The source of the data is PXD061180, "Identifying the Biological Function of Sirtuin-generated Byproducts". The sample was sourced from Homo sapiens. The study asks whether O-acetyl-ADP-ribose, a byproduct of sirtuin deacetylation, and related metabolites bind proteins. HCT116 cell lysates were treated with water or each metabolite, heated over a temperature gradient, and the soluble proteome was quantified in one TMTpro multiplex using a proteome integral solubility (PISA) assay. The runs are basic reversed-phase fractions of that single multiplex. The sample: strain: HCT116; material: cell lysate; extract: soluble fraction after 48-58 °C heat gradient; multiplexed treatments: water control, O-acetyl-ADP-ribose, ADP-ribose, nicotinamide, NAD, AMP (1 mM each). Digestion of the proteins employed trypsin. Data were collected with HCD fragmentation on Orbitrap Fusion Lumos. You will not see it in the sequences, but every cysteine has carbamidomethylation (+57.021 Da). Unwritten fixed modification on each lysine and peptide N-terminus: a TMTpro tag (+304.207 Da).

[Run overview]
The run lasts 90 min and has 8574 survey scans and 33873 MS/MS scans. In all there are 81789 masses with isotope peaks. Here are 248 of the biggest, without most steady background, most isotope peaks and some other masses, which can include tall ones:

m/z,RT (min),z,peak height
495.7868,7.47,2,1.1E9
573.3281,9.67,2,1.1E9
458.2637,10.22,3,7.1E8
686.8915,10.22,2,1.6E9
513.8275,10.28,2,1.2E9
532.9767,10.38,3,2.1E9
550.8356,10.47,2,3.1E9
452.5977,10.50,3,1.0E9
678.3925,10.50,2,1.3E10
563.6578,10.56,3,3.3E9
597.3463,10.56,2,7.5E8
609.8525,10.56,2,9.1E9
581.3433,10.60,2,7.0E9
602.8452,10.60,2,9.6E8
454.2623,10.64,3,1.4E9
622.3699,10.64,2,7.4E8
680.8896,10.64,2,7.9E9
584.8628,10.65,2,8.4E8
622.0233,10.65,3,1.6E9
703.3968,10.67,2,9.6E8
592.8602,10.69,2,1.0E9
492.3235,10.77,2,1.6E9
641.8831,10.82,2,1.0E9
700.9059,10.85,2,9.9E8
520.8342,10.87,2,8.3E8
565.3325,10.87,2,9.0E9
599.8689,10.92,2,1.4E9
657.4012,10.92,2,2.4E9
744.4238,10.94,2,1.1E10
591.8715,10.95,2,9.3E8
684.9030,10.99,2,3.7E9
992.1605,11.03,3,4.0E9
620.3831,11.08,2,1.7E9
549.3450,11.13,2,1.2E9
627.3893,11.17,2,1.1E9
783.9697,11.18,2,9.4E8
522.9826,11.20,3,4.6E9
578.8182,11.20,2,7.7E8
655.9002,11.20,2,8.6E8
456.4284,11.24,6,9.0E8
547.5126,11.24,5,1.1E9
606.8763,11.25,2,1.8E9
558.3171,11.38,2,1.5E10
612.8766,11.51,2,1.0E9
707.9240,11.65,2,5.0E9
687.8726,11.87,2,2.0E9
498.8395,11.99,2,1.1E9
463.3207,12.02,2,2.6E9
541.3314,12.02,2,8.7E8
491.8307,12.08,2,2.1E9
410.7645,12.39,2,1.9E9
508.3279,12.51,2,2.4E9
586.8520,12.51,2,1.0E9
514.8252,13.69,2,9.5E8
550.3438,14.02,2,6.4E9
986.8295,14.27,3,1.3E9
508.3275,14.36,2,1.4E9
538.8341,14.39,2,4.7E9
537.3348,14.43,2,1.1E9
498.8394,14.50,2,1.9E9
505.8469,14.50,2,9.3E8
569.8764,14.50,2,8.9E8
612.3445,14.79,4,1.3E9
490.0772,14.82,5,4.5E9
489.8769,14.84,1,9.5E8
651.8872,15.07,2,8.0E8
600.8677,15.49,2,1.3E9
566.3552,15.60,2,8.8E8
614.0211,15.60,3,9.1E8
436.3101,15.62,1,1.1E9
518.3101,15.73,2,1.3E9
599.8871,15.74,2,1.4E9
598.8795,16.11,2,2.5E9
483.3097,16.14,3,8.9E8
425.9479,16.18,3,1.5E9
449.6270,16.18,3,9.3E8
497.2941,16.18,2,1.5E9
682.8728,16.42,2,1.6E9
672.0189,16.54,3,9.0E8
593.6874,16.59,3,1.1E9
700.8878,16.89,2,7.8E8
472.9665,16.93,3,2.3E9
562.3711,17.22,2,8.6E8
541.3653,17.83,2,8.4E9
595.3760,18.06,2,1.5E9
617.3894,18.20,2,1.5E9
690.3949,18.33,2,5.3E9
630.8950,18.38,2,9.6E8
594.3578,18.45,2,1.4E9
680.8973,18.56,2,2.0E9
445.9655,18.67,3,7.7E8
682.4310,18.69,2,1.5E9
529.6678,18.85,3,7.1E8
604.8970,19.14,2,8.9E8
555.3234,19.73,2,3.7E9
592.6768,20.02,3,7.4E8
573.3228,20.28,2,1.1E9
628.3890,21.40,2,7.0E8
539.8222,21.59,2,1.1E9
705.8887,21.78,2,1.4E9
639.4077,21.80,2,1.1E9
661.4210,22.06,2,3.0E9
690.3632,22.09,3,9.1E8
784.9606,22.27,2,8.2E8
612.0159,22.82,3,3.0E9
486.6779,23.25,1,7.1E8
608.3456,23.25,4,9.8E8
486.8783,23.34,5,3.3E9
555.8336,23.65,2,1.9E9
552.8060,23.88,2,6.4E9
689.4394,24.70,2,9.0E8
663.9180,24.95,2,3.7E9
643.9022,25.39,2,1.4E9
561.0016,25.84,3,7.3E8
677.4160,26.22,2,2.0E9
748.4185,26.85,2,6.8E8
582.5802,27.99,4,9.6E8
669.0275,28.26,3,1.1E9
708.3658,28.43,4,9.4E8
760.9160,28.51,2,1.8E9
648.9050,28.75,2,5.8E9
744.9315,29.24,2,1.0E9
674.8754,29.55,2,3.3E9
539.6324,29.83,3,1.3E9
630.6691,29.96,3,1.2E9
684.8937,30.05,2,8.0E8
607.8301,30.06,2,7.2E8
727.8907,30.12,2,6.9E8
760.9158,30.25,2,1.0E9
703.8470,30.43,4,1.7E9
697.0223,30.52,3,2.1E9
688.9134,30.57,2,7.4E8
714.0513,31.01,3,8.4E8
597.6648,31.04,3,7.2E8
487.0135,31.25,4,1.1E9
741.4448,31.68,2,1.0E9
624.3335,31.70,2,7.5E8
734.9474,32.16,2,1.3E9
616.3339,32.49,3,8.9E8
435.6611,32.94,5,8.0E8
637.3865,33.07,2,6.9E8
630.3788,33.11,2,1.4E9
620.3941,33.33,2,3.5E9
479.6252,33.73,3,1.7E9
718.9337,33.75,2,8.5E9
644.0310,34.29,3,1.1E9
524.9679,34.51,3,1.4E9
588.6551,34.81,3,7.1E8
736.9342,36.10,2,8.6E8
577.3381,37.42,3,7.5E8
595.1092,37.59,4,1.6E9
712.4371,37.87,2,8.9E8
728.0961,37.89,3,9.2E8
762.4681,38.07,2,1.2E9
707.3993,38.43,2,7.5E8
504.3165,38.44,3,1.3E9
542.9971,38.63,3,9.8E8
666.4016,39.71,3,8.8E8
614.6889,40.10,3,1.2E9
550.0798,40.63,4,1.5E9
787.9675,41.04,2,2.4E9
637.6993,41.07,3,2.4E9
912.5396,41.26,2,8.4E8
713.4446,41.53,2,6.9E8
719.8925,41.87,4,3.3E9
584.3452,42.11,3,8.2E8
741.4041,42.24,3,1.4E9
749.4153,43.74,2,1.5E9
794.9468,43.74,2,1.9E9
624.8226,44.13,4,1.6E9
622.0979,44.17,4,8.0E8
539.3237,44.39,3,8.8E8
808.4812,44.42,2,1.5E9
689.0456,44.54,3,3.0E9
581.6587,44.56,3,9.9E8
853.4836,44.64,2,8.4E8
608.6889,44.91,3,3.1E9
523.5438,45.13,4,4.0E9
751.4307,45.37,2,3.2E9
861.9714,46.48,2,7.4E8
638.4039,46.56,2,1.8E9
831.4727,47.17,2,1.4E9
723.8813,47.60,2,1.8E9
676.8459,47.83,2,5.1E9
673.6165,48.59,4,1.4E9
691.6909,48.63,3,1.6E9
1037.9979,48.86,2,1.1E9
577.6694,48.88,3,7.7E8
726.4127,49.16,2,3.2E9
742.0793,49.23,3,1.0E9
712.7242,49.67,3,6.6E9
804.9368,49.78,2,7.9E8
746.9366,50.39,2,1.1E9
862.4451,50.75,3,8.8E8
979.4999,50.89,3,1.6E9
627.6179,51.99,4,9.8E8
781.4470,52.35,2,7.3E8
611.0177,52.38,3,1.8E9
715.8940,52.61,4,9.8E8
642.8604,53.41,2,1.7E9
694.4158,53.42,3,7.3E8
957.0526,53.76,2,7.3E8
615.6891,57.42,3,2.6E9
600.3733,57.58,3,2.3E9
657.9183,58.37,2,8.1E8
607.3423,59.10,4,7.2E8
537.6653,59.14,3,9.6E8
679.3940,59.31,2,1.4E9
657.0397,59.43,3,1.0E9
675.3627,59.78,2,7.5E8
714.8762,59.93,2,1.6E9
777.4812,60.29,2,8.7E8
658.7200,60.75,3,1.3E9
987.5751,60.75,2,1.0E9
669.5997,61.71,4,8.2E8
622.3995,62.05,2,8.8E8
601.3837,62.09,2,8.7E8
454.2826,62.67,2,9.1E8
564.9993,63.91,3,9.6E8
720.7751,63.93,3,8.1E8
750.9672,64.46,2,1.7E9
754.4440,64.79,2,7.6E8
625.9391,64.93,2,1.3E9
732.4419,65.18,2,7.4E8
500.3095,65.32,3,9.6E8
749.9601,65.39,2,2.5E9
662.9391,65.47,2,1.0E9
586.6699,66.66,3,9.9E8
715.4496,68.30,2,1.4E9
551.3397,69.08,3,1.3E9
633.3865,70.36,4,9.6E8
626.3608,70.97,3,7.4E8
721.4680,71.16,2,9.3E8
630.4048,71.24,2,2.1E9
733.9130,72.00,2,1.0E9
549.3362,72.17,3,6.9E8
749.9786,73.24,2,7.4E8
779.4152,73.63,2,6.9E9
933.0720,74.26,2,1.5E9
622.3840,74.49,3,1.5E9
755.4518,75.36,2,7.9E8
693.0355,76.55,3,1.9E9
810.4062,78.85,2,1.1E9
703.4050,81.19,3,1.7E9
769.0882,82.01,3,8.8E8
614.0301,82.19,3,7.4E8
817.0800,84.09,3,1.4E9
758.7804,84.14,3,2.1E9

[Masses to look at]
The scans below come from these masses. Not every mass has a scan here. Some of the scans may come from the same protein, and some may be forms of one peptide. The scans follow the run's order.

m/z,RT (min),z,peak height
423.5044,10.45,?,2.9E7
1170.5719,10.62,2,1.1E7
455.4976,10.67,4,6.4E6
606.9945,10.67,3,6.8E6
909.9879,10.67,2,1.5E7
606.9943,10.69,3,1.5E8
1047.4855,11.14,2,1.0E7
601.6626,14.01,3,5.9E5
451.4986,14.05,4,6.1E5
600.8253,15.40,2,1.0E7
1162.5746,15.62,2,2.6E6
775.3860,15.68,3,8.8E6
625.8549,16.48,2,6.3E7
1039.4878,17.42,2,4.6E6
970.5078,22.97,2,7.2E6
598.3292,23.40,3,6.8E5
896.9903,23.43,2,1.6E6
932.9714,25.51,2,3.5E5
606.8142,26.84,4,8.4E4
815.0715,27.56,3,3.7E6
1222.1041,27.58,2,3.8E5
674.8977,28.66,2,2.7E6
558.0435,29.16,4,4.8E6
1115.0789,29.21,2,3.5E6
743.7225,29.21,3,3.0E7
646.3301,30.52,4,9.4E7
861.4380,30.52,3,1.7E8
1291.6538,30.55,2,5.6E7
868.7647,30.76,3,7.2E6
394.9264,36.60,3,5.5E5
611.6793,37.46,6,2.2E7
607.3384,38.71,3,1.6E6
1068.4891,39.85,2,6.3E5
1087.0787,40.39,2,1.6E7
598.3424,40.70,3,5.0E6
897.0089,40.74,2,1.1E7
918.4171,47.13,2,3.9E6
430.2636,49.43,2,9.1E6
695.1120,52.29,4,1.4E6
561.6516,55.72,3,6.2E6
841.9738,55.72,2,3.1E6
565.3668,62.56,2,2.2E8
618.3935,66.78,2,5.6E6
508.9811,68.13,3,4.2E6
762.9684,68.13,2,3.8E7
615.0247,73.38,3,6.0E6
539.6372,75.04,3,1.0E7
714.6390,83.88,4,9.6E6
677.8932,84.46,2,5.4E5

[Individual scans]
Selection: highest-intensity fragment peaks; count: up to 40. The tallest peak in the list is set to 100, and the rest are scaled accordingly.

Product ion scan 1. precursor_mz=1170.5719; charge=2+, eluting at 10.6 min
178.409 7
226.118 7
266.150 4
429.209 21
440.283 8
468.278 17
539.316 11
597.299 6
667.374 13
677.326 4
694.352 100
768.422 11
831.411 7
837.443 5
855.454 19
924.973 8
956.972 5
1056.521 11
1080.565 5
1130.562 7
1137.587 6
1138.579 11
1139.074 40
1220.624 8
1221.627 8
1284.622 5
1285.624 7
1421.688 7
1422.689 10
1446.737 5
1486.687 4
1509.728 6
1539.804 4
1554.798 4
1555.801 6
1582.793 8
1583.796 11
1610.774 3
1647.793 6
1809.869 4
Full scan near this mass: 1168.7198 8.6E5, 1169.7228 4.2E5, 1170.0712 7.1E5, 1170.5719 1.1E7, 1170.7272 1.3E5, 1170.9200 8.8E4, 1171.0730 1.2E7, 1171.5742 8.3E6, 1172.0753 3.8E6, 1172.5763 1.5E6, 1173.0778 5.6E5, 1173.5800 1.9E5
Call: YAQTSPQGM(ox)PQHPPAPQGQ
Certainty: very high
Could also be: n/a
Protein: Far upstream element-binding protein 1 (FUBP1, Q96AE4)
Peak assignments:
ion	m/z
y7	694.352
y4	429.209
b5	855.454
b1	468.278
b3	667.374
b2	539.316
b4	768.422
b12-CH4SO M+1	1583.796
precursor-CH4SO(2+)	1138.579
y10	1056.521
y14-CH4SO M+1	1422.689
a1	440.283
b9-CH4SO M+1	1221.627
b9-CH4SO	1220.624
b12-CH4SO	1582.793
internal-PQ	226.118
b9 M+1	1285.624
y8	831.411
y14-CH4SO	1421.688
b8	1137.587
y6	597.299
b11	1509.728
b9	1284.622
b7	1080.565
b5-H2O	837.443
y7-NH3	677.326
internal-PPA	266.150

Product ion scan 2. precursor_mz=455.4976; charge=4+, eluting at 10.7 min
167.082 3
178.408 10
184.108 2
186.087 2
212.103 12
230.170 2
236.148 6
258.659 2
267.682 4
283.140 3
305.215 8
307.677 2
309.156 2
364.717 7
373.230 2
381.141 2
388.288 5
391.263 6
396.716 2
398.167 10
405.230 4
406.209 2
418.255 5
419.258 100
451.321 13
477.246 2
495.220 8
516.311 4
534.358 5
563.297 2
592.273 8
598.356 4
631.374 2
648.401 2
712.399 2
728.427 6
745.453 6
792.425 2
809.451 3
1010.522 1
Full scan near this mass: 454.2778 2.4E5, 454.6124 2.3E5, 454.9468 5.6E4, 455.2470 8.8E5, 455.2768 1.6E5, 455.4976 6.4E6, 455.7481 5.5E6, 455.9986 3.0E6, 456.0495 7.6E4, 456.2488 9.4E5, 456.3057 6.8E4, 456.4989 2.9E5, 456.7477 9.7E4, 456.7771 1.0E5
Call: NPPPNADPNM(ox)K
Certainty: very high
Could also be: n/a
Protein: Far upstream element-binding protein 1 (FUBP1, Q96AE4)
Peak assignments:
ion	m/z
b1	419.258
y1	451.321
internal-PN	212.103
internal-PNAD	398.167
internal-PPNAD	495.220
intact tag	305.215
internal-PPPNAD	592.273
a1	391.263
y4-CH4SO	745.453
y2-CH4SO	534.358
b2	516.311
y2	598.356
y4(2+)	405.230
internal-PNA	283.140
y4	809.451
y4-NH3(2+)	396.716
internal-PN-CO	184.108
y3-CH4SO	648.401
y4-CH4SO(2+)	373.230
y4-NH3	792.425
internal-PPN	309.156
internal-NA	186.087
internal-PPPNA	477.246
internal-PPPN	406.209
y3	712.399
b7	1010.522

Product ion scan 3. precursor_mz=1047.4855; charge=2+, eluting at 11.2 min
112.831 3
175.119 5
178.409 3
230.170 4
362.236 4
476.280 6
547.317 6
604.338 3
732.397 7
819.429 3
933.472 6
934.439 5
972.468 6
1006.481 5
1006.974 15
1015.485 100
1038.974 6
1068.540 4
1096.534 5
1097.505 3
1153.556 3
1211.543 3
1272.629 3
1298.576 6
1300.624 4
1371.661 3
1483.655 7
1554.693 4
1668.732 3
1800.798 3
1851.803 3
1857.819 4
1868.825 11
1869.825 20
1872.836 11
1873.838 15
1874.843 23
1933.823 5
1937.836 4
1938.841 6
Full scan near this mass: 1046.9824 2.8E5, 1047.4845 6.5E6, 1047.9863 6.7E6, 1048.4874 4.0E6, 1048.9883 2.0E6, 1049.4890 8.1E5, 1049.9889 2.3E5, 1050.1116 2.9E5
Call: GNAGQSNYGFANSAM(ox)ER
Certainty: very high
Could also be: n/a
Protein: Fatty acid synthase (FASN, P49327)
Peak assignments:
ion	m/z
precursor-CH4SO(2+)	1015.485
y14-CH4SO	1483.655
b5	732.397
b2	476.280
b3	547.317
y12-CH4SO	1298.576
b7	933.472
precursor-NH3(2+)	1038.974
y1	175.119
y9-CH4SO	934.439
b8	1096.534
y15-CH4SO	1554.693
b1	362.236
b10	1300.624
a8	1068.540
a10	1272.629
b4	604.338
b9	1153.556
y10-CH4SO	1097.505
b6	819.429
y11-CH4SO	1211.543
b11	1371.661
y16-CH4SO	1668.732

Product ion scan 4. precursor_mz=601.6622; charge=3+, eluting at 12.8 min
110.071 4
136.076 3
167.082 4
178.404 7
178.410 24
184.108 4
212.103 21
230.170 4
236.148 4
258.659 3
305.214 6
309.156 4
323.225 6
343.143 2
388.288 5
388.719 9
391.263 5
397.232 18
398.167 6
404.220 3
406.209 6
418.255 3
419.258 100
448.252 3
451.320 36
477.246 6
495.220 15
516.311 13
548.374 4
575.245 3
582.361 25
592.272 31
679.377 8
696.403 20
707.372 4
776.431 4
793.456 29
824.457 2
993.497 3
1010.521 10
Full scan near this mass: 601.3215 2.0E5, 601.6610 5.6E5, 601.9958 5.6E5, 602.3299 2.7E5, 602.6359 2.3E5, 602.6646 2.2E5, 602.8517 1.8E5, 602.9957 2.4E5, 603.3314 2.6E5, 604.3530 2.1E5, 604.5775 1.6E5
Against scan 2, the neutral mass is about 16.00 Da lighter. Shared peaks include scan 2's b1, b2, b7 and y1. Moved by the same mass, divided by the ion's charge: that scan's y2 to 582.361, y3 to 696.403, y4 to 793.456, y4(2+) to 397.232.
Call: NPPPNADPNMK
Certainty: very high
Could also be: n/a
Protein: Far upstream element-binding protein 1 (FUBP1, Q96AE4)
Peak assignments:
ion	m/z
b1	419.258
y1	451.320
internal-PPPNAD	592.272
y4	793.456
y2	582.361
internal-PN	212.103
y3	696.403
y4(2+)	397.232
internal-PPNAD	495.220
b2	516.311
b7	1010.521
y4-NH3(2+)	388.719
y3-NH3	679.377
intact tag	305.214
internal-PPPNA	477.246
internal-PPPN	406.209
internal-PNAD	398.167
a1	391.263
y4-NH3	776.431
internal-PN-CO	184.108
internal-PPN	309.156
b7-NH3	993.497
b5	824.457
internal-PNM	343.143

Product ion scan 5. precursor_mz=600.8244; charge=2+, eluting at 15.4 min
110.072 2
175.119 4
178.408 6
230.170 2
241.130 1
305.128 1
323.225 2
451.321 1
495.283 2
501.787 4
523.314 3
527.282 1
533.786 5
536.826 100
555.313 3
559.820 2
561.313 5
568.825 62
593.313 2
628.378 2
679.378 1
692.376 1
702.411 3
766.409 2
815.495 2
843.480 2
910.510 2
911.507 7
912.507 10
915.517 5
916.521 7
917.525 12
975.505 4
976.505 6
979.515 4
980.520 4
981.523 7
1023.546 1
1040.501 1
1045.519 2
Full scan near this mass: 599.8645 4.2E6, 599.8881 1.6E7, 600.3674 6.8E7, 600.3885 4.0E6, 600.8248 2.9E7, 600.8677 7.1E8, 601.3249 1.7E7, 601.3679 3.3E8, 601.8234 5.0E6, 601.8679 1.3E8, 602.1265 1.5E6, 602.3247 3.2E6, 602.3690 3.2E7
Call: GM(ox)GLSLM(ox)R
Certainty: high
Could also be: n/a
Protein: Fatty acid synthase (FASN, P49327)
Peak assignments:
ion	m/z
precursor-CH4SO(2+)	568.825
y1	175.119
b5-CH4SO	702.411
b5	766.409
b6-CH4SO	815.495
y6-CH4SO	628.378
b4	679.378
y2-NH3	305.128
y6	692.376

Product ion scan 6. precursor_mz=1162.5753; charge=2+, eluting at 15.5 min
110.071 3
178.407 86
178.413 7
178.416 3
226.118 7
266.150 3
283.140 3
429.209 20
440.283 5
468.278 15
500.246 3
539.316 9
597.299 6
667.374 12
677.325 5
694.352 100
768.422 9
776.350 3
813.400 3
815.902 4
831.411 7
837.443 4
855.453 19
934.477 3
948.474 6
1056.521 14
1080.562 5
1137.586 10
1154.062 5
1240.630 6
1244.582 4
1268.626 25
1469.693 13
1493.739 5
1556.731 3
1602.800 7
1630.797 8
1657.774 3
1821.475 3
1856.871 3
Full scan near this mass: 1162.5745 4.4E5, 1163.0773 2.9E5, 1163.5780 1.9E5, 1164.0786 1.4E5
Against scan 1, the neutral mass is about 15.99 Da lighter. Recurring here: scan 1's b5, b7, b8, y4, y6, y7, y8 and y10. Moved by the same mass: scan 1's b9 to 1268.626, b11 to 1493.739.
Call: YAQTSPQGMPQHPPAPQGQ
Certainty: very high
Could also be: n/a
Protein: Far upstream element-binding protein 1 (FUBP1, Q96AE4)
Peak assignments:
ion	m/z
y7	694.352
b9	1268.626
y4	429.209
b5	855.453
b1	468.278
y10	1056.521
y14	1469.693
b3	667.374
b8	1137.586
b4	768.422
b2	539.316
b12	1630.797
internal-PQ	226.118
y8	831.411
a12	1602.800
a9	1240.630
y6	597.299
b15(2+)	948.474
b11	1493.739
b7	1080.562
precursor-NH3(2+)	1154.062
y7-NH3	677.325
a1	440.283
b5-H2O	837.443
b12(2+)	815.902
y12	1244.582
y5	500.246
immonium H	110.071
y18	1856.871
internal-PQG	283.140
y15	1556.731
y16	1657.774
internal-PPA	266.150

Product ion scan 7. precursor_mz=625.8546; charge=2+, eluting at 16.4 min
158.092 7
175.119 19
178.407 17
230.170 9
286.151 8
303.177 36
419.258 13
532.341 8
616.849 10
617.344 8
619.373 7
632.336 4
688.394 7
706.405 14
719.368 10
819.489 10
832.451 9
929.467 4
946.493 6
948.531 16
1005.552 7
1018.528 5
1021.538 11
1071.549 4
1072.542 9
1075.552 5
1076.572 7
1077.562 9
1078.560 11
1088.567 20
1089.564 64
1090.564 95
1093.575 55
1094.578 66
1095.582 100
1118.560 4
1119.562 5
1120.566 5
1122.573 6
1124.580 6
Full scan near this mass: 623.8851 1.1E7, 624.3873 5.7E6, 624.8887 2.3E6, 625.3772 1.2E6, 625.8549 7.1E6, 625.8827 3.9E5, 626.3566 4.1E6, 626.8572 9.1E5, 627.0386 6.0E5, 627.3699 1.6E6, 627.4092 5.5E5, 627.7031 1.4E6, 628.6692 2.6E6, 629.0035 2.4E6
Call: NISSLEGAR
Certainty: very high
Could also be: n/a
Protein: Fatty acid synthase (FASN, P49327)
Peak assignments:
ion	m/z
y3	303.177
y1	175.119
b6	948.531
b4	706.405
b1	419.258
precursor-H2O(2+)	616.849
y7	719.368
b5	819.489
y8	832.451
precursor-NH3(2+)	617.344
y3-NH3	286.151
b2	532.341
b3	619.373
b7	1005.552
b4-H2O	688.394
y1-NH3	158.092
y6	632.336

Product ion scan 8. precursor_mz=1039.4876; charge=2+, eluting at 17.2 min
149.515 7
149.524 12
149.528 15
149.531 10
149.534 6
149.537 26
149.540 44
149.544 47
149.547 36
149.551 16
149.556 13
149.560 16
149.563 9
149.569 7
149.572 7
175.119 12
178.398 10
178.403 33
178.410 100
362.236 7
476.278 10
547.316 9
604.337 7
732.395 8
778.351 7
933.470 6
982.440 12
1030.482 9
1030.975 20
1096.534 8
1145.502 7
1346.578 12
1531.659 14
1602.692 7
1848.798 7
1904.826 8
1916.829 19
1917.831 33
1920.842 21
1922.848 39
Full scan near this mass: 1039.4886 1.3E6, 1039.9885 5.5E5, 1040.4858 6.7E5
Against scan 3, this peptide measures about 16.00 Da lighter. Recurring here: that scan's b1, b2, b3, b4, b5, b7, b8 and y1.
Call: GNAGQSNYGFANSAMER
Certainty: very high
Could also be: n/a
Protein: Fatty acid synthase (FASN, P49327)
Peak assignments:
ion	m/z
precursor-NH3(2+)	1030.975
y14	1531.659
y1	175.119
y9	982.440
y12	1346.578
b2	476.278
b3	547.316
precursor-H2O(2+)	1030.482
b5	732.395
b8	1096.534
y10	1145.502
y7	778.351
b1	362.236
y15	1602.692
b4	604.337
b7	933.470

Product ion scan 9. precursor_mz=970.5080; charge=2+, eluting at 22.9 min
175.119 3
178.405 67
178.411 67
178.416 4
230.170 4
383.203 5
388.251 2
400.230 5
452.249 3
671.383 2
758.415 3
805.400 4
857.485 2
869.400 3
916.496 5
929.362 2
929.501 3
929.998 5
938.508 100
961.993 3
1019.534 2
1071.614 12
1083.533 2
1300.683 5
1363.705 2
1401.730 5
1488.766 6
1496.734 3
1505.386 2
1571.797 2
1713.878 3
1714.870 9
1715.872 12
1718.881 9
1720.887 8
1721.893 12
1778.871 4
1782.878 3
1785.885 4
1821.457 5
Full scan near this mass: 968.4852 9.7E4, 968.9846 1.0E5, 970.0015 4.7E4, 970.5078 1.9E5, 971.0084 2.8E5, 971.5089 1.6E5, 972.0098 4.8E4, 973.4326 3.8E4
Call: M(ox)STNDTIVSGTLPQR
Certainty: high
Could also be: n/a
Protein: Fatty acid synthase (FASN, P49327)
Peak assignments:
ion	m/z
precursor-CH4SO(2+)	938.508
y10	1071.614
y14	1488.766
y13	1401.730
y3	400.230
y12	1300.683
y3-NH3	383.203
b5-CH4SO	805.400
y1	175.119
y7	758.415
precursor-NH3(2+)	961.993
b5	869.400
b1	452.249
y8	857.485
b7-CH4SO	1019.534
y6	671.383
b7	1083.533
b11-CH4SO	1363.705

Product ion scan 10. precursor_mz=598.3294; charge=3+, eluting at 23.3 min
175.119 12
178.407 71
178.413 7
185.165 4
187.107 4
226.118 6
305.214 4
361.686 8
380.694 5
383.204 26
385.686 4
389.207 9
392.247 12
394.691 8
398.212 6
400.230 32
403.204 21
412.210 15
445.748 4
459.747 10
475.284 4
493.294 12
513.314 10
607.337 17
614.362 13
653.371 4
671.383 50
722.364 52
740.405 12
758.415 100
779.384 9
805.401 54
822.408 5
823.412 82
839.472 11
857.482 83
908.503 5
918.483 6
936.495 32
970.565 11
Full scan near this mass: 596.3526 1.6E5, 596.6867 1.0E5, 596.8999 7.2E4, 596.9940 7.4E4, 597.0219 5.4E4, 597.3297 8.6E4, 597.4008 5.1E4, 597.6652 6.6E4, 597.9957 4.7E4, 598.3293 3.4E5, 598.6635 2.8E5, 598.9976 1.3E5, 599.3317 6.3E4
Against scan 9, this peptide measures about 147.04 Da lighter. Recurring here: that scan's y1, y3, y6, y7 and y8. Moved by the same mass: that scan's b5 to 722.364 (b4 here), b7 to 936.495 (b6 here).
Call: STNDTIVSGTLPQR
Certainty: very high
Could also be: n/a
Protein: Fatty acid synthase (FASN, P49327)
Peak assignments:
ion	m/z
y7	758.415
y8	857.482
b5	823.412
b5-H2O	805.401
b4	722.364
y6	671.383
b6	936.495
y3	400.230
y3-NH3	383.204
b3	607.337
y5	614.362
y7-H2O	740.405
b1	392.247
y1	175.119
b2	493.294
y9	970.565
y8-H2O	839.472
y4	513.314
b6-H2O	918.483
internal-PQ	226.118
a6	908.503
internal-VS	187.107
y6-H2O	653.371
b2-H2O	475.284
intact tag	305.214

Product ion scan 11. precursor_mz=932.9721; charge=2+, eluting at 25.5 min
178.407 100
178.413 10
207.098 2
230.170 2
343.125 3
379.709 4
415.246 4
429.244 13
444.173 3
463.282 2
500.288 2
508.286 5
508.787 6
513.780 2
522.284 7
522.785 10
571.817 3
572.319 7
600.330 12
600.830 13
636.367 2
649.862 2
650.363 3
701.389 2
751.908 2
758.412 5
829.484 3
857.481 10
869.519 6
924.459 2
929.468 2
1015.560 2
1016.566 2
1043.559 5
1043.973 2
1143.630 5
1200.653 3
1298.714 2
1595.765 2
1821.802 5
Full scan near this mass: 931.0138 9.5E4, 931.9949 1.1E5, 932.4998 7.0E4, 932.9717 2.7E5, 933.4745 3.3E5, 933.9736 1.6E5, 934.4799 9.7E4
Call: GTHTGVWVGVSGSETS
Certainty: very high
Could also be: n/a
Protein: Fatty acid synthase (FASN, P49327)
Peak assignments:
ion	m/z
b9(2+) M+1	600.830
b9(2+)	600.330
b6	857.481
b7	1043.559
b5	758.412
b8(2+)	571.817
a6	829.484
b10(2+) M+1	650.363
b10(2+)	649.862
b4	701.389
b2	463.282
a7	1015.560
precursor-NH3(2+)	924.459
b10	1298.714
y2	207.098

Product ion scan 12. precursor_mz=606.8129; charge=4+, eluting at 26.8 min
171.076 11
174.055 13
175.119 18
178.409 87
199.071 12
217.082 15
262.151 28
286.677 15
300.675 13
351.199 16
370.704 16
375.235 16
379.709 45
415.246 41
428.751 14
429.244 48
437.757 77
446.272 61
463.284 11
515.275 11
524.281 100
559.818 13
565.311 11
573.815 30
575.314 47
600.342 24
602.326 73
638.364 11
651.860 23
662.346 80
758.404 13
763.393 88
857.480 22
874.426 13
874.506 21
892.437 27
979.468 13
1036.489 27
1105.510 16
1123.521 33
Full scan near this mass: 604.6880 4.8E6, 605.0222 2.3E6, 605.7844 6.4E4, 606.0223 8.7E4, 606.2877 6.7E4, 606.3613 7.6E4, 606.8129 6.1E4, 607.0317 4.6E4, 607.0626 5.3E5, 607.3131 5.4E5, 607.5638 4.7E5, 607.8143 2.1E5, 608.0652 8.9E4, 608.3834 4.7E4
Call: GTHTGVWVGVSGSETSEALSR as its M+3 isotope
Certainty: high
Could also be: n/a
Protein: Fatty acid synthase (FASN, P49327)
Peak assignments:
ion	m/z
y7	763.393
y6	662.346
y4	446.272
b6(2+)	429.244
y5	575.314
b5(2+)	379.709
y11	1123.521
y2	262.151
y10	1036.489
y8	892.437
b3	600.342
b6	857.480
y1	175.119
y3	375.235
y11-H2O	1105.510
b5-H2O(2+)	370.704
b4(2+)	351.199
internal-SE	217.082
y9	979.468
b3(2+)	300.675
y8-H2O	874.426
internal-SE-H2O	199.071
b2	463.284

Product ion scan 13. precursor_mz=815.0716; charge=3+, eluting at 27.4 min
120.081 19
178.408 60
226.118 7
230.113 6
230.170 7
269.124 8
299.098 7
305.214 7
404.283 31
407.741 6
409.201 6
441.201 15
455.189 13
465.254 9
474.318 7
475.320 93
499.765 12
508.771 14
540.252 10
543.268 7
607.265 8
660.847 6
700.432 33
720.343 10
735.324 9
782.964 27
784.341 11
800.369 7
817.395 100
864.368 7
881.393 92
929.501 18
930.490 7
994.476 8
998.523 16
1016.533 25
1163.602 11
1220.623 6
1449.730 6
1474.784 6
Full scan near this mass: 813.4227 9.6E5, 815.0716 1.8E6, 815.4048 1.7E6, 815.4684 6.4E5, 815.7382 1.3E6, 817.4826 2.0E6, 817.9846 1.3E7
Call: VAPQNDSFGTQLPPM(ox)HQQQ
Certainty: very high
Could also be: n/a
Protein: Far upstream element-binding protein 1 (FUBP1, Q96AE4)
Peak assignments:
ion	m/z
y7-CH4SO	817.395
b2	475.320
y7	881.393
b4	700.432
b1	404.283
b7	1016.533
immonium F	120.081
b6	929.501
b7-H2O	998.523
y7(2+)	441.201
internal-PQND	455.189
y6	784.341
b8	1163.602
y6-CH4SO	720.343
y4	540.252
internal-PPM(ox)HQQ	735.324
y8	994.476
internal-PPM(ox)HQ	607.265
intact tag	305.214
y7-NH3	864.368
internal-PQ	226.118
y7-CH4SO(2+)	409.201
internal-TQ	230.113
b9	1220.623
b11	1449.730

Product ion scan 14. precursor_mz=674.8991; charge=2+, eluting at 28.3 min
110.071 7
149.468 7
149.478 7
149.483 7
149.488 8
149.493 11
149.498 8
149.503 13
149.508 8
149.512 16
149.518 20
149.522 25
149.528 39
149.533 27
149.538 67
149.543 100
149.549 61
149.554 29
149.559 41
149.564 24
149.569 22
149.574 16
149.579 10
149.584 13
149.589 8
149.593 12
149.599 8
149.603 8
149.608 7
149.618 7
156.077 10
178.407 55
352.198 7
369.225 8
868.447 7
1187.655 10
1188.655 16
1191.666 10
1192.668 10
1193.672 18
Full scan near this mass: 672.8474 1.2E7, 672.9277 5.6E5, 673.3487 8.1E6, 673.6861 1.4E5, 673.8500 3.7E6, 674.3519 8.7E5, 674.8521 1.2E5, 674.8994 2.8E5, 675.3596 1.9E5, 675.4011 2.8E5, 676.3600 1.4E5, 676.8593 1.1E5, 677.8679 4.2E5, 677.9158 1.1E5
Call: AYIQSLPPR
Certainty: low
Could also be: n/a
Protein: Mitogen-activated protein kinase 7 (MAPK7, Q13164), if the peptide is right
Peak assignments:
ion	m/z
y3	369.225
y3-NH3	352.198

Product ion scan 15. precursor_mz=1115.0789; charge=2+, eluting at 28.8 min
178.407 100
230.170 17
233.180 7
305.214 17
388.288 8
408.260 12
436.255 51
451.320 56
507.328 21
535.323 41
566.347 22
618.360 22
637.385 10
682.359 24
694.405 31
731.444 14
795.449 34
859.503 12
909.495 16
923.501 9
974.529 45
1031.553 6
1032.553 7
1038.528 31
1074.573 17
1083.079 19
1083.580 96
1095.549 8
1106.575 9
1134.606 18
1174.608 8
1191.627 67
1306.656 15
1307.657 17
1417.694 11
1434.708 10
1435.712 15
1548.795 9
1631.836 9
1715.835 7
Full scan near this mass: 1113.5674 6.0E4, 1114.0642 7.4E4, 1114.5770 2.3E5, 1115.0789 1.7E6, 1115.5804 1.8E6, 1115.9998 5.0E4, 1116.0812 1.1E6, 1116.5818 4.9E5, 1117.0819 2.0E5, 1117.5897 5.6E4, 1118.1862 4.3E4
Call: MVM(ox)IQDGPQNTGADK
Certainty: very high
Could also be: n/a
Protein: Far upstream element-binding protein 1 (FUBP1, Q96AE4)
Peak assignments:
ion	m/z
y9	1191.627
y1	451.320
b1	436.255
b6-CH4SO	974.529
b2	535.323
b4	795.449
y4	694.405
b6	1038.528
b3	682.359
b3-CH4SO	618.360
y2	566.347
a2	507.328
precursor-CH4SO(2+)	1083.079
y8	1134.606
y10 M+1	1307.657
intact tag	305.214
y6	909.495
y10	1306.656
b10 M+1	1435.712
b4-CH4SO	731.444
a1	408.260
b5-CH4SO	859.503
y3	637.385
b10	1434.708
precursor-NH3(2+)	1106.575
b5	923.501
b7	1095.549
b7-CH4SO M+1	1032.553
b7-CH4SO	1031.553

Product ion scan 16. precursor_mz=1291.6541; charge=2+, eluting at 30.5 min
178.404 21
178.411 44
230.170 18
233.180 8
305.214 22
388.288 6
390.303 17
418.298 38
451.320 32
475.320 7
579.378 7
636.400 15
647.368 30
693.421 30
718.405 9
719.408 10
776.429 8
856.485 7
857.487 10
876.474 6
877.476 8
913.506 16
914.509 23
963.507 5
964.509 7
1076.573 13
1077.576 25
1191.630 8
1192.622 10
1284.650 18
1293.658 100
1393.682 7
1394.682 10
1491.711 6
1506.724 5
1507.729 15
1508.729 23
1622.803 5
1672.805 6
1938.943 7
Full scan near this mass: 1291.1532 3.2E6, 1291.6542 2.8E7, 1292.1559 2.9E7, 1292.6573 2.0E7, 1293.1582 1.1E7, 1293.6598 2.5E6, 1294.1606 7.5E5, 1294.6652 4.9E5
Call: IGGDAGTSLNSNDYGYGGQK
Certainty: very high
Could also be: n/a
Protein: Far upstream element-binding protein 1 (FUBP1, Q96AE4)
Peak assignments:
ion	m/z
b1	418.298
y1	451.320
b4	647.368
y4	693.421
intact tag	305.214
a1	390.303
y6	913.506
y3	636.400
b5	718.405
b2	475.320
y5	856.485
y2	579.378
b7	876.474
b8	963.507
b13	1506.724

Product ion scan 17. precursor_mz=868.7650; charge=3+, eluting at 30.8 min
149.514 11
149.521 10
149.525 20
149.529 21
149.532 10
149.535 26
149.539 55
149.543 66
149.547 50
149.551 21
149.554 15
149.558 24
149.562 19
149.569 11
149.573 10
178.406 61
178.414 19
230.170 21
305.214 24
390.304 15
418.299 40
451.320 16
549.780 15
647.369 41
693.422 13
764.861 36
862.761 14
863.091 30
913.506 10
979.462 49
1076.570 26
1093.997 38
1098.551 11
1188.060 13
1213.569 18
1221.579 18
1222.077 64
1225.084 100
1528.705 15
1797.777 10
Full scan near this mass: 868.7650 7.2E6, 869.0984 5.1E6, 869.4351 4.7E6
Call: not identified

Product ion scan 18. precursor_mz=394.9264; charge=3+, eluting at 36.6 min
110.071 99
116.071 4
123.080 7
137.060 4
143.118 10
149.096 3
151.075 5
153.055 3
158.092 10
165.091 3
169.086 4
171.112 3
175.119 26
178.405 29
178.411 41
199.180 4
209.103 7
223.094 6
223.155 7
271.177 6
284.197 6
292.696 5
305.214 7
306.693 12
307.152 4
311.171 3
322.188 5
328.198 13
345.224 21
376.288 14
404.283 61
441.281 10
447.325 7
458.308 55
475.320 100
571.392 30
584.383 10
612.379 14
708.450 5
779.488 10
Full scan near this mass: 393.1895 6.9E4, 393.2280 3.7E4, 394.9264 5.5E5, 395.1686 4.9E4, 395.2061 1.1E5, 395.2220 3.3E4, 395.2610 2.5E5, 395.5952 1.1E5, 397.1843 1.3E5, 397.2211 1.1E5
Call: VAHILGIR
Certainty: very high
Could also be: n/a
Protein: Fatty acid synthase (FASN, P49327)
Peak assignments:
ion	m/z
b2	475.320
immonium H	110.071
b1	404.283
y4	458.308
y5	571.392
y1	175.119
y3	345.224
a1	376.288
b3	612.379
y3-NH3	328.198
b3(2+)	306.693
y7	779.488
y1-NH3	158.092
internal-LG-CO	143.118
y4-NH3	441.281
a3	584.383
a2	447.325
internal-AH	209.103
intact tag	305.214
y2-NH3	271.177
internal-ILG	284.197
y6	708.450
internal-AHI	322.188
internal-LG	171.112

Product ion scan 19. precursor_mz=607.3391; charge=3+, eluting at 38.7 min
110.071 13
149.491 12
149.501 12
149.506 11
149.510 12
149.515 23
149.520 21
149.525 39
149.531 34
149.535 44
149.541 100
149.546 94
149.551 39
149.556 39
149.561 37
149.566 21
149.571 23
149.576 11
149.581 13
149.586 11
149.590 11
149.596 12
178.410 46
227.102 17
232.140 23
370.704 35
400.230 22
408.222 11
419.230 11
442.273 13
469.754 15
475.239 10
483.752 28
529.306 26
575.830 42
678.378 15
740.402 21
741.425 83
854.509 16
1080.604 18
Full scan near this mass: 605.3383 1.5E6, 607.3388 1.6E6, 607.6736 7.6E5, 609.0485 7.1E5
Call: HSPNPEIPALLDGR
Certainty: very high
Could also be: n/a
Protein: Fatty acid synthase (FASN, P49327)
Peak assignments:
ion	m/z
y7	741.425
b4(2+)	370.704
b6(2+)	483.752
b2	529.306
y2	232.140
b4	740.402
y10	1080.604
y8	854.509
b1	442.273
immonium H	110.071
b5(2+)	419.230
b6-NH3(2+)	475.239

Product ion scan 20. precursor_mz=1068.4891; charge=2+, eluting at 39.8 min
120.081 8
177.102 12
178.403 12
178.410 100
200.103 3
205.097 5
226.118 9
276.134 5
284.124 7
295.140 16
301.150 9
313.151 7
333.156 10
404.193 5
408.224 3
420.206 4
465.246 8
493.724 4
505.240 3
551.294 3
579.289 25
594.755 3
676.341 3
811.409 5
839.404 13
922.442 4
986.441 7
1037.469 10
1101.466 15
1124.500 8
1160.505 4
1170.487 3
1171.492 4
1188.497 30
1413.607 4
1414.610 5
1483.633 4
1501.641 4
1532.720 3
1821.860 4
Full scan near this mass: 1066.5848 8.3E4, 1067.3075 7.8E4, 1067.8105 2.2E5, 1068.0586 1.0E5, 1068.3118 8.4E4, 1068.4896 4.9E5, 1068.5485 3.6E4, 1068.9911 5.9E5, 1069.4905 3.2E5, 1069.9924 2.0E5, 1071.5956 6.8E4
Call: CNPYM(ox)DSPQSIGFQAT
Certainty: very high
Could also be: n/a
Protein: Protein-L-isoaspartate(D-aspartate) O-methyltransferase (PCMT1, P22061)
Peak assignments:
ion	m/z
b7	1188.497
b2	579.289
internal-SPQ-H2O	295.140
b6	1101.466
b4	839.404
internal-GFQ	333.156
b6-CH4SO	1037.469
y3-H2O	301.150
immonium F	120.081
b1	465.246
b7-CH4SO	1124.500
b5	986.441
internal-SPQ	313.151
a4	811.409
internal-GFQA	404.193
b9 M+1	1414.610
a7	1160.505
b7-H2O M+1	1171.492
b5-CH4SO	922.442
b9	1413.607
a2	551.294
b3	676.341
b7-H2O	1170.487
y5-H2O	505.240

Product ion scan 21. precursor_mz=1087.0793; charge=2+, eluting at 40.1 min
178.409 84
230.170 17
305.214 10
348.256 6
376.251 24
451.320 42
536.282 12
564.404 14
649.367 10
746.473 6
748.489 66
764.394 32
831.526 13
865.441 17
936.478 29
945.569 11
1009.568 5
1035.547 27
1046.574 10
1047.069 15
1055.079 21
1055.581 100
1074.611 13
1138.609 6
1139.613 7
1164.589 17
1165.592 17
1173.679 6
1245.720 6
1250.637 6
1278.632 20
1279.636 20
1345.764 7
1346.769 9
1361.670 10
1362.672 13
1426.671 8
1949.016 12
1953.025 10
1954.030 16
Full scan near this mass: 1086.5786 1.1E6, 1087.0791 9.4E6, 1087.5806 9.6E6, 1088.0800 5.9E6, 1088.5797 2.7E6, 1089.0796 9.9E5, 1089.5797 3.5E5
Call: ACLDTAVENM(ox)PSLK
Certainty: very high
Could also be: n/a
Protein: Fatty acid synthase (FASN, P49327)
Peak assignments:
ion	m/z
y4	748.489
y1	451.320
b4	764.394
b6	936.478
b7	1035.547
b1	376.251
precursor-CH4SO(2+)	1055.079
b9 M+1	1279.636
b9	1278.632
b8 M+1	1165.592
b8	1164.589
b5	865.441
y2	564.404
b10-CH4SO M+1	1362.672
y7-CH4SO	1074.611
y5-CH4SO	831.526
b2	536.282
y6-CH4SO	945.569
intact tag	305.214
b10-CH4SO	1361.670
b3	649.367
y10-CH4SO M+1	1346.769
y7 M+1	1139.613
y10-CH4SO	1345.764
y8-CH4SO	1173.679
a9	1250.637
y7	1138.609
a1	348.256
y6	1009.568

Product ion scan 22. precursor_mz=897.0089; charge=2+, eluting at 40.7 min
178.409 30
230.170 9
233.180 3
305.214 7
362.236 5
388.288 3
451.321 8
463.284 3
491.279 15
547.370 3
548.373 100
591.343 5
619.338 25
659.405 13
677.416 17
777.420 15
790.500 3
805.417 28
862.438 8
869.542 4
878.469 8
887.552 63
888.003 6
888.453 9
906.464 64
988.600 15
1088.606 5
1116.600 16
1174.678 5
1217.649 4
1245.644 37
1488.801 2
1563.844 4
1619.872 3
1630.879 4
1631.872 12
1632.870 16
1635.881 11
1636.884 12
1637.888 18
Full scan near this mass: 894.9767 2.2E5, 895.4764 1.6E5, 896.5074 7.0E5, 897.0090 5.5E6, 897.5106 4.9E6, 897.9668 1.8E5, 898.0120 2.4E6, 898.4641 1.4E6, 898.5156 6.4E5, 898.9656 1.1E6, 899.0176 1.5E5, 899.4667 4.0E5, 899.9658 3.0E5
Call: GEQWTPIEPK
Certainty: very high
Could also be: n/a
Protein: Cytochrome b-245 light chain (CYBA, P13498)
Peak assignments:
ion	m/z
y2	548.373
b5	906.464
y5	887.552
b8	1245.644
b4	805.417
b3	619.338
y3	677.416
b7	1116.600
b2	491.279
y6	988.600
a4	777.420
y3-H2O	659.405
b5-H2O	888.453
a5	878.469
y1	451.321
intact tag	305.214
precursor-H2O(2+)	888.003
b1	362.236
a7	1088.606
y7	1174.678
a3	591.343
a8	1217.649
y5-H2O	869.542
y4	790.500
a2	463.284

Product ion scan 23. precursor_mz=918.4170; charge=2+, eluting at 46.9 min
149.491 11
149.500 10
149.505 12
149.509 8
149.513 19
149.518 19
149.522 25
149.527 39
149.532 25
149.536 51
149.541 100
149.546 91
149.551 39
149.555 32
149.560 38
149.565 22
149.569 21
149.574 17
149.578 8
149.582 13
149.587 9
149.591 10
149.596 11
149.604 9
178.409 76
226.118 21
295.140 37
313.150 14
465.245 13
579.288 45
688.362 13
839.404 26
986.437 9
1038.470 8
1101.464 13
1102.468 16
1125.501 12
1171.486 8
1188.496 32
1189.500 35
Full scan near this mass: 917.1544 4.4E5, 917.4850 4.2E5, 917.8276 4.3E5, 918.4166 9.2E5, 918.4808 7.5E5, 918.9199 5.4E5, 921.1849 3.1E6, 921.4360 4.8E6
Compared with scan 20, this peptide measures about 300.14 Da lighter. Recurring here: that scan's b1, b2, b4, b5, b6 and b7.
Call: CNPYM(ox)DSPQSIGF
Certainty: moderate
Could also be: n/a
Protein: Protein-L-isoaspartate(D-aspartate) O-methyltransferase (PCMT1, P22061), if the peptide is right
Peak assignments:
ion	m/z
b2	579.288
b7 M+1	1189.500
b7	1188.496
b4	839.404
b6 M+1	1102.468
b6	1101.464
b1	465.245
b5	986.437

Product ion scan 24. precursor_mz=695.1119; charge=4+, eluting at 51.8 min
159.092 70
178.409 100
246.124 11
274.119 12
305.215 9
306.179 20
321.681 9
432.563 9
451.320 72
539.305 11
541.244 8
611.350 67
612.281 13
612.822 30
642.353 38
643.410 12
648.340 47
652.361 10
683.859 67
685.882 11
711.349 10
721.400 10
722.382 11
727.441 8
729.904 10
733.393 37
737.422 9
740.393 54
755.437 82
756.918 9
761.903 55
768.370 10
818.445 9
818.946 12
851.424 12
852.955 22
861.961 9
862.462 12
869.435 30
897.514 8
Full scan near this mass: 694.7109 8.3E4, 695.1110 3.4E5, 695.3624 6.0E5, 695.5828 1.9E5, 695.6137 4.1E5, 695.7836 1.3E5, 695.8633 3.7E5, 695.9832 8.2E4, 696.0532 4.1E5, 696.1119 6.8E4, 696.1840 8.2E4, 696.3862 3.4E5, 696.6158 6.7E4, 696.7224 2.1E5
Call: EAHLPPGAM(ox)AAVGLSWEECK
Certainty: very high
Could also be: n/a
Protein: Fatty acid synthase (FASN, P49327)
Peak assignments:
ion	m/z
b4	755.437
y1	451.320
immonium W	159.092
b11(2+)	683.859
y2	611.350
b13(2+)	761.903
y3	740.393
b10(2+)	648.340
b3	642.353
b12(2+)	733.393
y4	869.435
b9(2+)	612.822
b15-H2O(2+)	852.955
y2(2+)	306.179
y4-H2O	851.424
internal-SW	274.119
b15(2+) M+1	862.462
b14(2+) M+1	818.946
y3-H2O	722.382
b8(2+)	539.305
internal-SW-CO	246.124
b15(2+)	861.961
b3(2+)	321.681
b4-H2O	737.422
intact tag	305.215
b14(2+)	818.445
internal-PPGAM(ox)A	541.244
a4	727.441

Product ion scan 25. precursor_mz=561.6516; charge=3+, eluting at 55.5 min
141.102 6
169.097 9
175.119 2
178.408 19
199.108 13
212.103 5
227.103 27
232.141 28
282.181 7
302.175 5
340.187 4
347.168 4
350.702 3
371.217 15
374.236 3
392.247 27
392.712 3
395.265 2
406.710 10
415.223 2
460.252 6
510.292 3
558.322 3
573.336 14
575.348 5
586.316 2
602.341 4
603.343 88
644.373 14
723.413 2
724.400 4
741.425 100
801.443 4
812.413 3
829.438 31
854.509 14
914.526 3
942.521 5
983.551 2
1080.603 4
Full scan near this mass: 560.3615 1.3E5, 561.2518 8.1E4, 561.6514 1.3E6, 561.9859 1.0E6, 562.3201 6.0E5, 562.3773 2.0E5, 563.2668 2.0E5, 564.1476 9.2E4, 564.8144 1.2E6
Relative to scan 19, this peptide measures about 137.06 Da lighter. The peaks in common include that scan's y2, y7, y8 and y10. Moved by the same mass: that scan's b2 to 392.247 (b1 here), b4 to 603.343 (b3 here).
Call: SPNPEIPALLDGR
Certainty: very high
Could also be: n/a
Protein: Fatty acid synthase (FASN, P49327)
Peak assignments:
ion	m/z
y7	741.425
b3	603.343
b5	829.438
y2	232.141
b1	392.247
internal-PE	227.103
y7(2+)	371.217
y5	573.336
y6	644.373
y8	854.509
internal-PE-CO	199.108
internal-PA	169.097
internal-IPA	282.181
internal-PA-CO	141.102
y4	460.252
b6	942.521
a3	575.348
internal-PN	212.103
a5	801.443
y3	347.168
y10	1080.603
y7-NH3	724.400
internal-PEI	340.187
internal-PALLD	510.292
a6	914.526
b5-NH3	812.413
y1	175.119
y7-H2O	723.413
b3-NH3	586.316
y9	983.551
internal-IPAL	395.265

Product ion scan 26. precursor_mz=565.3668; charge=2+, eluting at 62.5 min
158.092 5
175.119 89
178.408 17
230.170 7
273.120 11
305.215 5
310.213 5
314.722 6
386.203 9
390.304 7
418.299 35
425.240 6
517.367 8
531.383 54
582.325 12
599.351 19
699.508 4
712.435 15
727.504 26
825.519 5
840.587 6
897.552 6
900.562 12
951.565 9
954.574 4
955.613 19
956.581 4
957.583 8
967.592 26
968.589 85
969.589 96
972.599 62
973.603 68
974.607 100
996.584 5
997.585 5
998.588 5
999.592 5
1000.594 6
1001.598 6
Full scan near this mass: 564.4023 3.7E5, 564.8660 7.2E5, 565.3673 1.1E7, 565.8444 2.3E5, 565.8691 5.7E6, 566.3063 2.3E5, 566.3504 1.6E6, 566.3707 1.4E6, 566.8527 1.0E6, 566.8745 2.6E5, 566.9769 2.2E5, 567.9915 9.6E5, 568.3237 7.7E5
Call: LLPVLDR
Certainty: low
Could also be: LIPVLDR [low]
Protein: Quinone oxidoreductase PIG3 (TP53I3, Q53FA7) (or a close relative)
Peak assignments (top candidate):
ion	m/z
y1	175.119
b2	531.383
b1	418.299
b4	727.504
b6	955.613
y5	599.351
y6	712.435
y5-NH3	582.325
y2-NH3	273.120
y3-NH3	386.203
a1	390.304
internal-PVLD	425.240
b5	840.587
internal-LPV	310.213
intact tag	305.215
y1-NH3	158.092
a4	699.508

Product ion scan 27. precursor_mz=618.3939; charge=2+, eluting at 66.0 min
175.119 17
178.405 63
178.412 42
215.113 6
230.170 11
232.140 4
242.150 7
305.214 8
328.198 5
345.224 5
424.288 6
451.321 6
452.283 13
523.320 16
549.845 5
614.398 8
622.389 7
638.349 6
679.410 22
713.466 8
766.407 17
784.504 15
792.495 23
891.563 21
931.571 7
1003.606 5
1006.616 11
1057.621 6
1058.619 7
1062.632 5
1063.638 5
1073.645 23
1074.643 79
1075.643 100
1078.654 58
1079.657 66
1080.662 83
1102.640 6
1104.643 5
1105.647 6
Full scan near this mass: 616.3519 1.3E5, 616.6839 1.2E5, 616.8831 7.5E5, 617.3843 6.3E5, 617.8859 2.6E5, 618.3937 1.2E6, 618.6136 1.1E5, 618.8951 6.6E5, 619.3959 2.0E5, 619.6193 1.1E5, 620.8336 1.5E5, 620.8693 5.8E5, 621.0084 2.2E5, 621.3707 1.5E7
Call: FAVGIVIGR
Certainty: very high
Could also be: n/a
Protein: Far upstream element-binding protein 1 (FUBP1, Q96AE4) (or a close relative)
Peak assignments:
ion	m/z
b5	792.495
b4	679.410
b6	891.563
y1	175.119
b2	523.320
y8	784.504
b1	452.283
y6	614.398
intact tag	305.214
y7	713.466
b3	622.389
a1	424.288
y2-NH3	215.113
y3-NH3	328.198
y3	345.224
y2	232.140

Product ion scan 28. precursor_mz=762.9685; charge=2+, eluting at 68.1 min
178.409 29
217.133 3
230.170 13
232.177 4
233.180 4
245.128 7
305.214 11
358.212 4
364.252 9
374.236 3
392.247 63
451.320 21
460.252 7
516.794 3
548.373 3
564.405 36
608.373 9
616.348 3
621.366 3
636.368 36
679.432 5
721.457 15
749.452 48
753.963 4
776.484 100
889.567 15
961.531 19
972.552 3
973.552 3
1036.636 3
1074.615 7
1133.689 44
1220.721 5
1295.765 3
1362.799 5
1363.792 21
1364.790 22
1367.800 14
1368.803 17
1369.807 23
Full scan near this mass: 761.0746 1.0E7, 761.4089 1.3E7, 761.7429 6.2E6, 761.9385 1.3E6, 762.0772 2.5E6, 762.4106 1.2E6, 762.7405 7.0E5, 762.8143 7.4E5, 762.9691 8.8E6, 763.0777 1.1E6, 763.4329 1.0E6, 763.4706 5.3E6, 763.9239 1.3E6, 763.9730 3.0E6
Call: SPFLPDLK
Certainty: very high
Could also be: n/a
Protein: Zinc finger MIZ domain-containing protein 2 (ZMIZ2, Q8NF64)
Peak assignments:
ion	m/z
y4	776.484
b1	392.247
b4	749.452
y7	1133.689
b3	636.368
y2	564.405
y1	451.320
b6	961.531
a4	721.457
y5	889.567
intact tag	305.214
a1	364.252
a3	608.373
b7	1074.615
internal-PF	245.128
y3	679.432
internal-PFL	358.212
precursor-H2O(2+)	753.963
internal-PF-CO	217.133
y6	1036.636

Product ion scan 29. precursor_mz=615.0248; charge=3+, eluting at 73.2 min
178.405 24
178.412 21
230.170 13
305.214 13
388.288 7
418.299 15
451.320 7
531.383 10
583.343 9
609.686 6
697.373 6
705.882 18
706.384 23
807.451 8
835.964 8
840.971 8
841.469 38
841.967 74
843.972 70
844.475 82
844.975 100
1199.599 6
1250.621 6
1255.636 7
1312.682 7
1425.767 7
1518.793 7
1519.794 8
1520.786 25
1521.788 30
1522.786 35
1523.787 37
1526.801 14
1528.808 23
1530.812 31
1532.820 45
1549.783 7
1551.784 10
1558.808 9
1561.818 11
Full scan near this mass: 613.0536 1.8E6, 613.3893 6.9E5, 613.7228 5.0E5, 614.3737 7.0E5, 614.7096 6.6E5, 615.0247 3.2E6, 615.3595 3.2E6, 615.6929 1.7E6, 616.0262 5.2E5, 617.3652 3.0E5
Call: unassigned

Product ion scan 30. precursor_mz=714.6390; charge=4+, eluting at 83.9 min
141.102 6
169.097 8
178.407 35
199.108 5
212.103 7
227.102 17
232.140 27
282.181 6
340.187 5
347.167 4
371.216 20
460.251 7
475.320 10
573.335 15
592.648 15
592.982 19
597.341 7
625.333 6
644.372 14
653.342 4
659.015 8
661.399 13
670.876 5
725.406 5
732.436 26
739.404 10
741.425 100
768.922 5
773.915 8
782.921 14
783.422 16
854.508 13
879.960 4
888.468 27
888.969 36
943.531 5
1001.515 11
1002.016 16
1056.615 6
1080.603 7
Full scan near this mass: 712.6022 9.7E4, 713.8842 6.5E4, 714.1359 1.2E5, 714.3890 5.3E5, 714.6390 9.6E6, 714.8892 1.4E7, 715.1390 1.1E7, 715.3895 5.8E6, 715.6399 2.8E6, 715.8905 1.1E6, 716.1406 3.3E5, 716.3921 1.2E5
Against scan 19, this peptide measures about 1035.53 Da heavier. The peaks in common include scan 19's y2, y7, y8 and y10. Moved by the same mass, divided by the ion's charge: that scan's b4(2+) to 888.468 (b13(2+) here), b6(2+) to 1001.515 (b15(2+) here).
Call: GLWAPNLHFHSPNPEIPALLDGR
Certainty: very high
Could also be: n/a
Protein: Fatty acid synthase (FASN, P49327)
Peak assignments:
ion	m/z
y7	741.425
b13(2+) M+1	888.969
y2	232.140
b13(2+)	888.468
b4	732.436
y7(2+)	371.216
b13(3+) M+1	592.982
internal-PE	227.102
b11(2+) M+1	783.422
b15(2+) M+1	1002.016
y5	573.335
b13(3+)	592.648
b11(2+)	782.921
y6	644.372
b3	661.399
y8	854.508
b15(2+)	1001.515
b2	475.320
b10(2+)	739.404
internal-AP	169.097
b11-H2O(2+)	773.915
b8(2+)	597.341
internal-PN	212.103
y4	460.251
y10	1080.603
internal-IPA	282.181
internal-AP-CO	141.102
b7	1056.615
b9(2+)	670.876
internal-PEI	340.187
internal-PE-CO	199.108
b6	943.531
y3	347.167
b13-NH3(2+)	879.960

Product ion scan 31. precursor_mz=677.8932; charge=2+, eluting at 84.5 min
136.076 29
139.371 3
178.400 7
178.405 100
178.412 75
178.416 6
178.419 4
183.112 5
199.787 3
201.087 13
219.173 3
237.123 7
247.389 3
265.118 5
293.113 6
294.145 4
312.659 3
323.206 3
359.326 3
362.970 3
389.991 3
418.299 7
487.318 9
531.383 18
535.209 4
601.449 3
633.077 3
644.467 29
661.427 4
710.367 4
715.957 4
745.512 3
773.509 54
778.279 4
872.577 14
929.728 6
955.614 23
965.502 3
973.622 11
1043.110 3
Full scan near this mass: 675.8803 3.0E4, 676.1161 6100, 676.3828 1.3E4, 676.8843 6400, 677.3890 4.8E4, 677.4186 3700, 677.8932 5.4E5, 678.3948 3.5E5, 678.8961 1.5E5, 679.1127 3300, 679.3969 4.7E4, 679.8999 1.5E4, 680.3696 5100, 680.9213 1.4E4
Call: LLLEVTYEA
Certainty: very high
Could also be: n/a
Protein: Fatty acid synthase (FASN, P49327)
Peak assignments:
ion	m/z
b4	773.509
immonium Y	136.076
b3	644.467
b6-H2O	955.614
b2	531.383
b5	872.577
y2-H2O	201.087
b6	973.622
b1	418.299
a4	745.512

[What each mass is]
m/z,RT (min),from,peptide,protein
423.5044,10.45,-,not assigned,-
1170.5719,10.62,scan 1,YAQTSPQGM(ox)PQHPPAPQGQ,FUBP1
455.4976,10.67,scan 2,NPPPNADPNM(ox)K,FUBP1
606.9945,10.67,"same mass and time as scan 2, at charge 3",NPPPNADPNM(ox)K,FUBP1
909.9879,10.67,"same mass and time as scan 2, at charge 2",NPPPNADPNM(ox)K,FUBP1
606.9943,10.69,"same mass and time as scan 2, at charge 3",NPPPNADPNM(ox)K,FUBP1
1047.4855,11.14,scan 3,GNAGQSNYGFANSAM(ox)ER,FASN
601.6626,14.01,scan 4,NPPPNADPNMK,FUBP1
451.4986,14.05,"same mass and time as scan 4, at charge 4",NPPPNADPNMK,FUBP1
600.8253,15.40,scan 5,GM(ox)GLSLM(ox)R,FASN
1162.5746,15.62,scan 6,YAQTSPQGMPQHPPAPQGQ,FUBP1
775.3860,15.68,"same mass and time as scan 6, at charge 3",YAQTSPQGMPQHPPAPQGQ,FUBP1
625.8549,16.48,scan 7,NISSLEGAR,FASN
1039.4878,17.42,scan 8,GNAGQSNYGFANSAMER,FASN
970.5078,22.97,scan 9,M(ox)STNDTIVSGTLPQR,FASN
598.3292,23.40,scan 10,STNDTIVSGTLPQR,FASN
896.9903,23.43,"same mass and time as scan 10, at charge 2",STNDTIVSGTLPQR,FASN
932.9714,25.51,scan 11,GTHTGVWVGVSGSETS,FASN
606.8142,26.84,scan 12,GTHTGVWVGVSGSETSEALSR as its M+3 isotope,FASN
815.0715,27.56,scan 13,VAPQNDSFGTQLPPM(ox)HQQQ,FUBP1
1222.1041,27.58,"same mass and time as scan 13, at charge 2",VAPQNDSFGTQLPPM(ox)HQQQ,FUBP1
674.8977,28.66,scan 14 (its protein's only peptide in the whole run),AYIQSLPPR (uncertain),"MAPK7, if the peptide is right (rests on one peptide)"
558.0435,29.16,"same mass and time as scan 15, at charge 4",MVM(ox)IQDGPQNTGADK,FUBP1
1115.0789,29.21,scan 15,MVM(ox)IQDGPQNTGADK,FUBP1
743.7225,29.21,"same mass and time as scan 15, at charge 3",MVM(ox)IQDGPQNTGADK,FUBP1
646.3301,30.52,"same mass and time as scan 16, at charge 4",IGGDAGTSLNSNDYGYGGQK,FUBP1
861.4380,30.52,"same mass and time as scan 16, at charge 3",IGGDAGTSLNSNDYGYGGQK,FUBP1
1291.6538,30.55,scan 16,IGGDAGTSLNSNDYGYGGQK,FUBP1
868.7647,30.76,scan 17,not assigned,-
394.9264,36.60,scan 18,VAHILGIR,FASN
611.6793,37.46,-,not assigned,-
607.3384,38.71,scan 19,HSPNPEIPALLDGR,FASN
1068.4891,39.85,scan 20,CNPYM(ox)DSPQSIGFQAT,PCMT1
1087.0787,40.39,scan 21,ACLDTAVENM(ox)PSLK,FASN
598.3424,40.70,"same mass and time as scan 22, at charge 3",GEQWTPIEPK,CYBA
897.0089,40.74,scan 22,GEQWTPIEPK,CYBA
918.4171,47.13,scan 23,CNPYM(ox)DSPQSIGF (uncertain),"PCMT1, if the peptide is right"
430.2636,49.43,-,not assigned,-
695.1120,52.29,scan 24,EAHLPPGAM(ox)AAVGLSWEECK,FASN
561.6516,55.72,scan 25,SPNPEIPALLDGR,FASN
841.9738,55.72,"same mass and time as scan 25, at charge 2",SPNPEIPALLDGR,FASN
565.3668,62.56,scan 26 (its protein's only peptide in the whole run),LLPVLDR (I or L uncertain),TP53I3 (or a close relative) (rests on one peptide)
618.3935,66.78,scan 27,FAVGIVIGR,FUBP1 (or a close relative)
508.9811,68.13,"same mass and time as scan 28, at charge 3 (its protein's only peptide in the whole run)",SPFLPDLK,ZMIZ2 (rests on one peptide)
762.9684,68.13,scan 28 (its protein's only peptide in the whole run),SPFLPDLK,ZMIZ2 (rests on one peptide)
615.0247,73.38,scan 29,not assigned,-
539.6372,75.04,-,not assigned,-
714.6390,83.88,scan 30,GLWAPNLHFHSPNPEIPALLDGR,FASN
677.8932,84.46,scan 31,LLLEVTYEA,FASN

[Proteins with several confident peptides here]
- Scans 1, 2, 4, 6, 13, 15, 16 and 27: 6 peptides of Far upstream element-binding protein 1 (FUBP1, Q96AE4). These scans cover residues 45-64, 78-96, 219-233, 285-293, 415-425 and 626-644 of its 644 residues. 1 of the peptides could also come from a close relative.
- Scans 3, 5, 7, 8, 9, 10, 11, 12, 18, 19, 21, 24, 25, 30 and 31: 14 peptides of Fatty acid synthase (FASN, P49327). These scans cover residues 81-89, 102-122, 351-373, 505-512, 612-631, 1226-1239, 1945-1953, 2027-2043, 2073-2087 and 2131-2138 of its 2511 residues.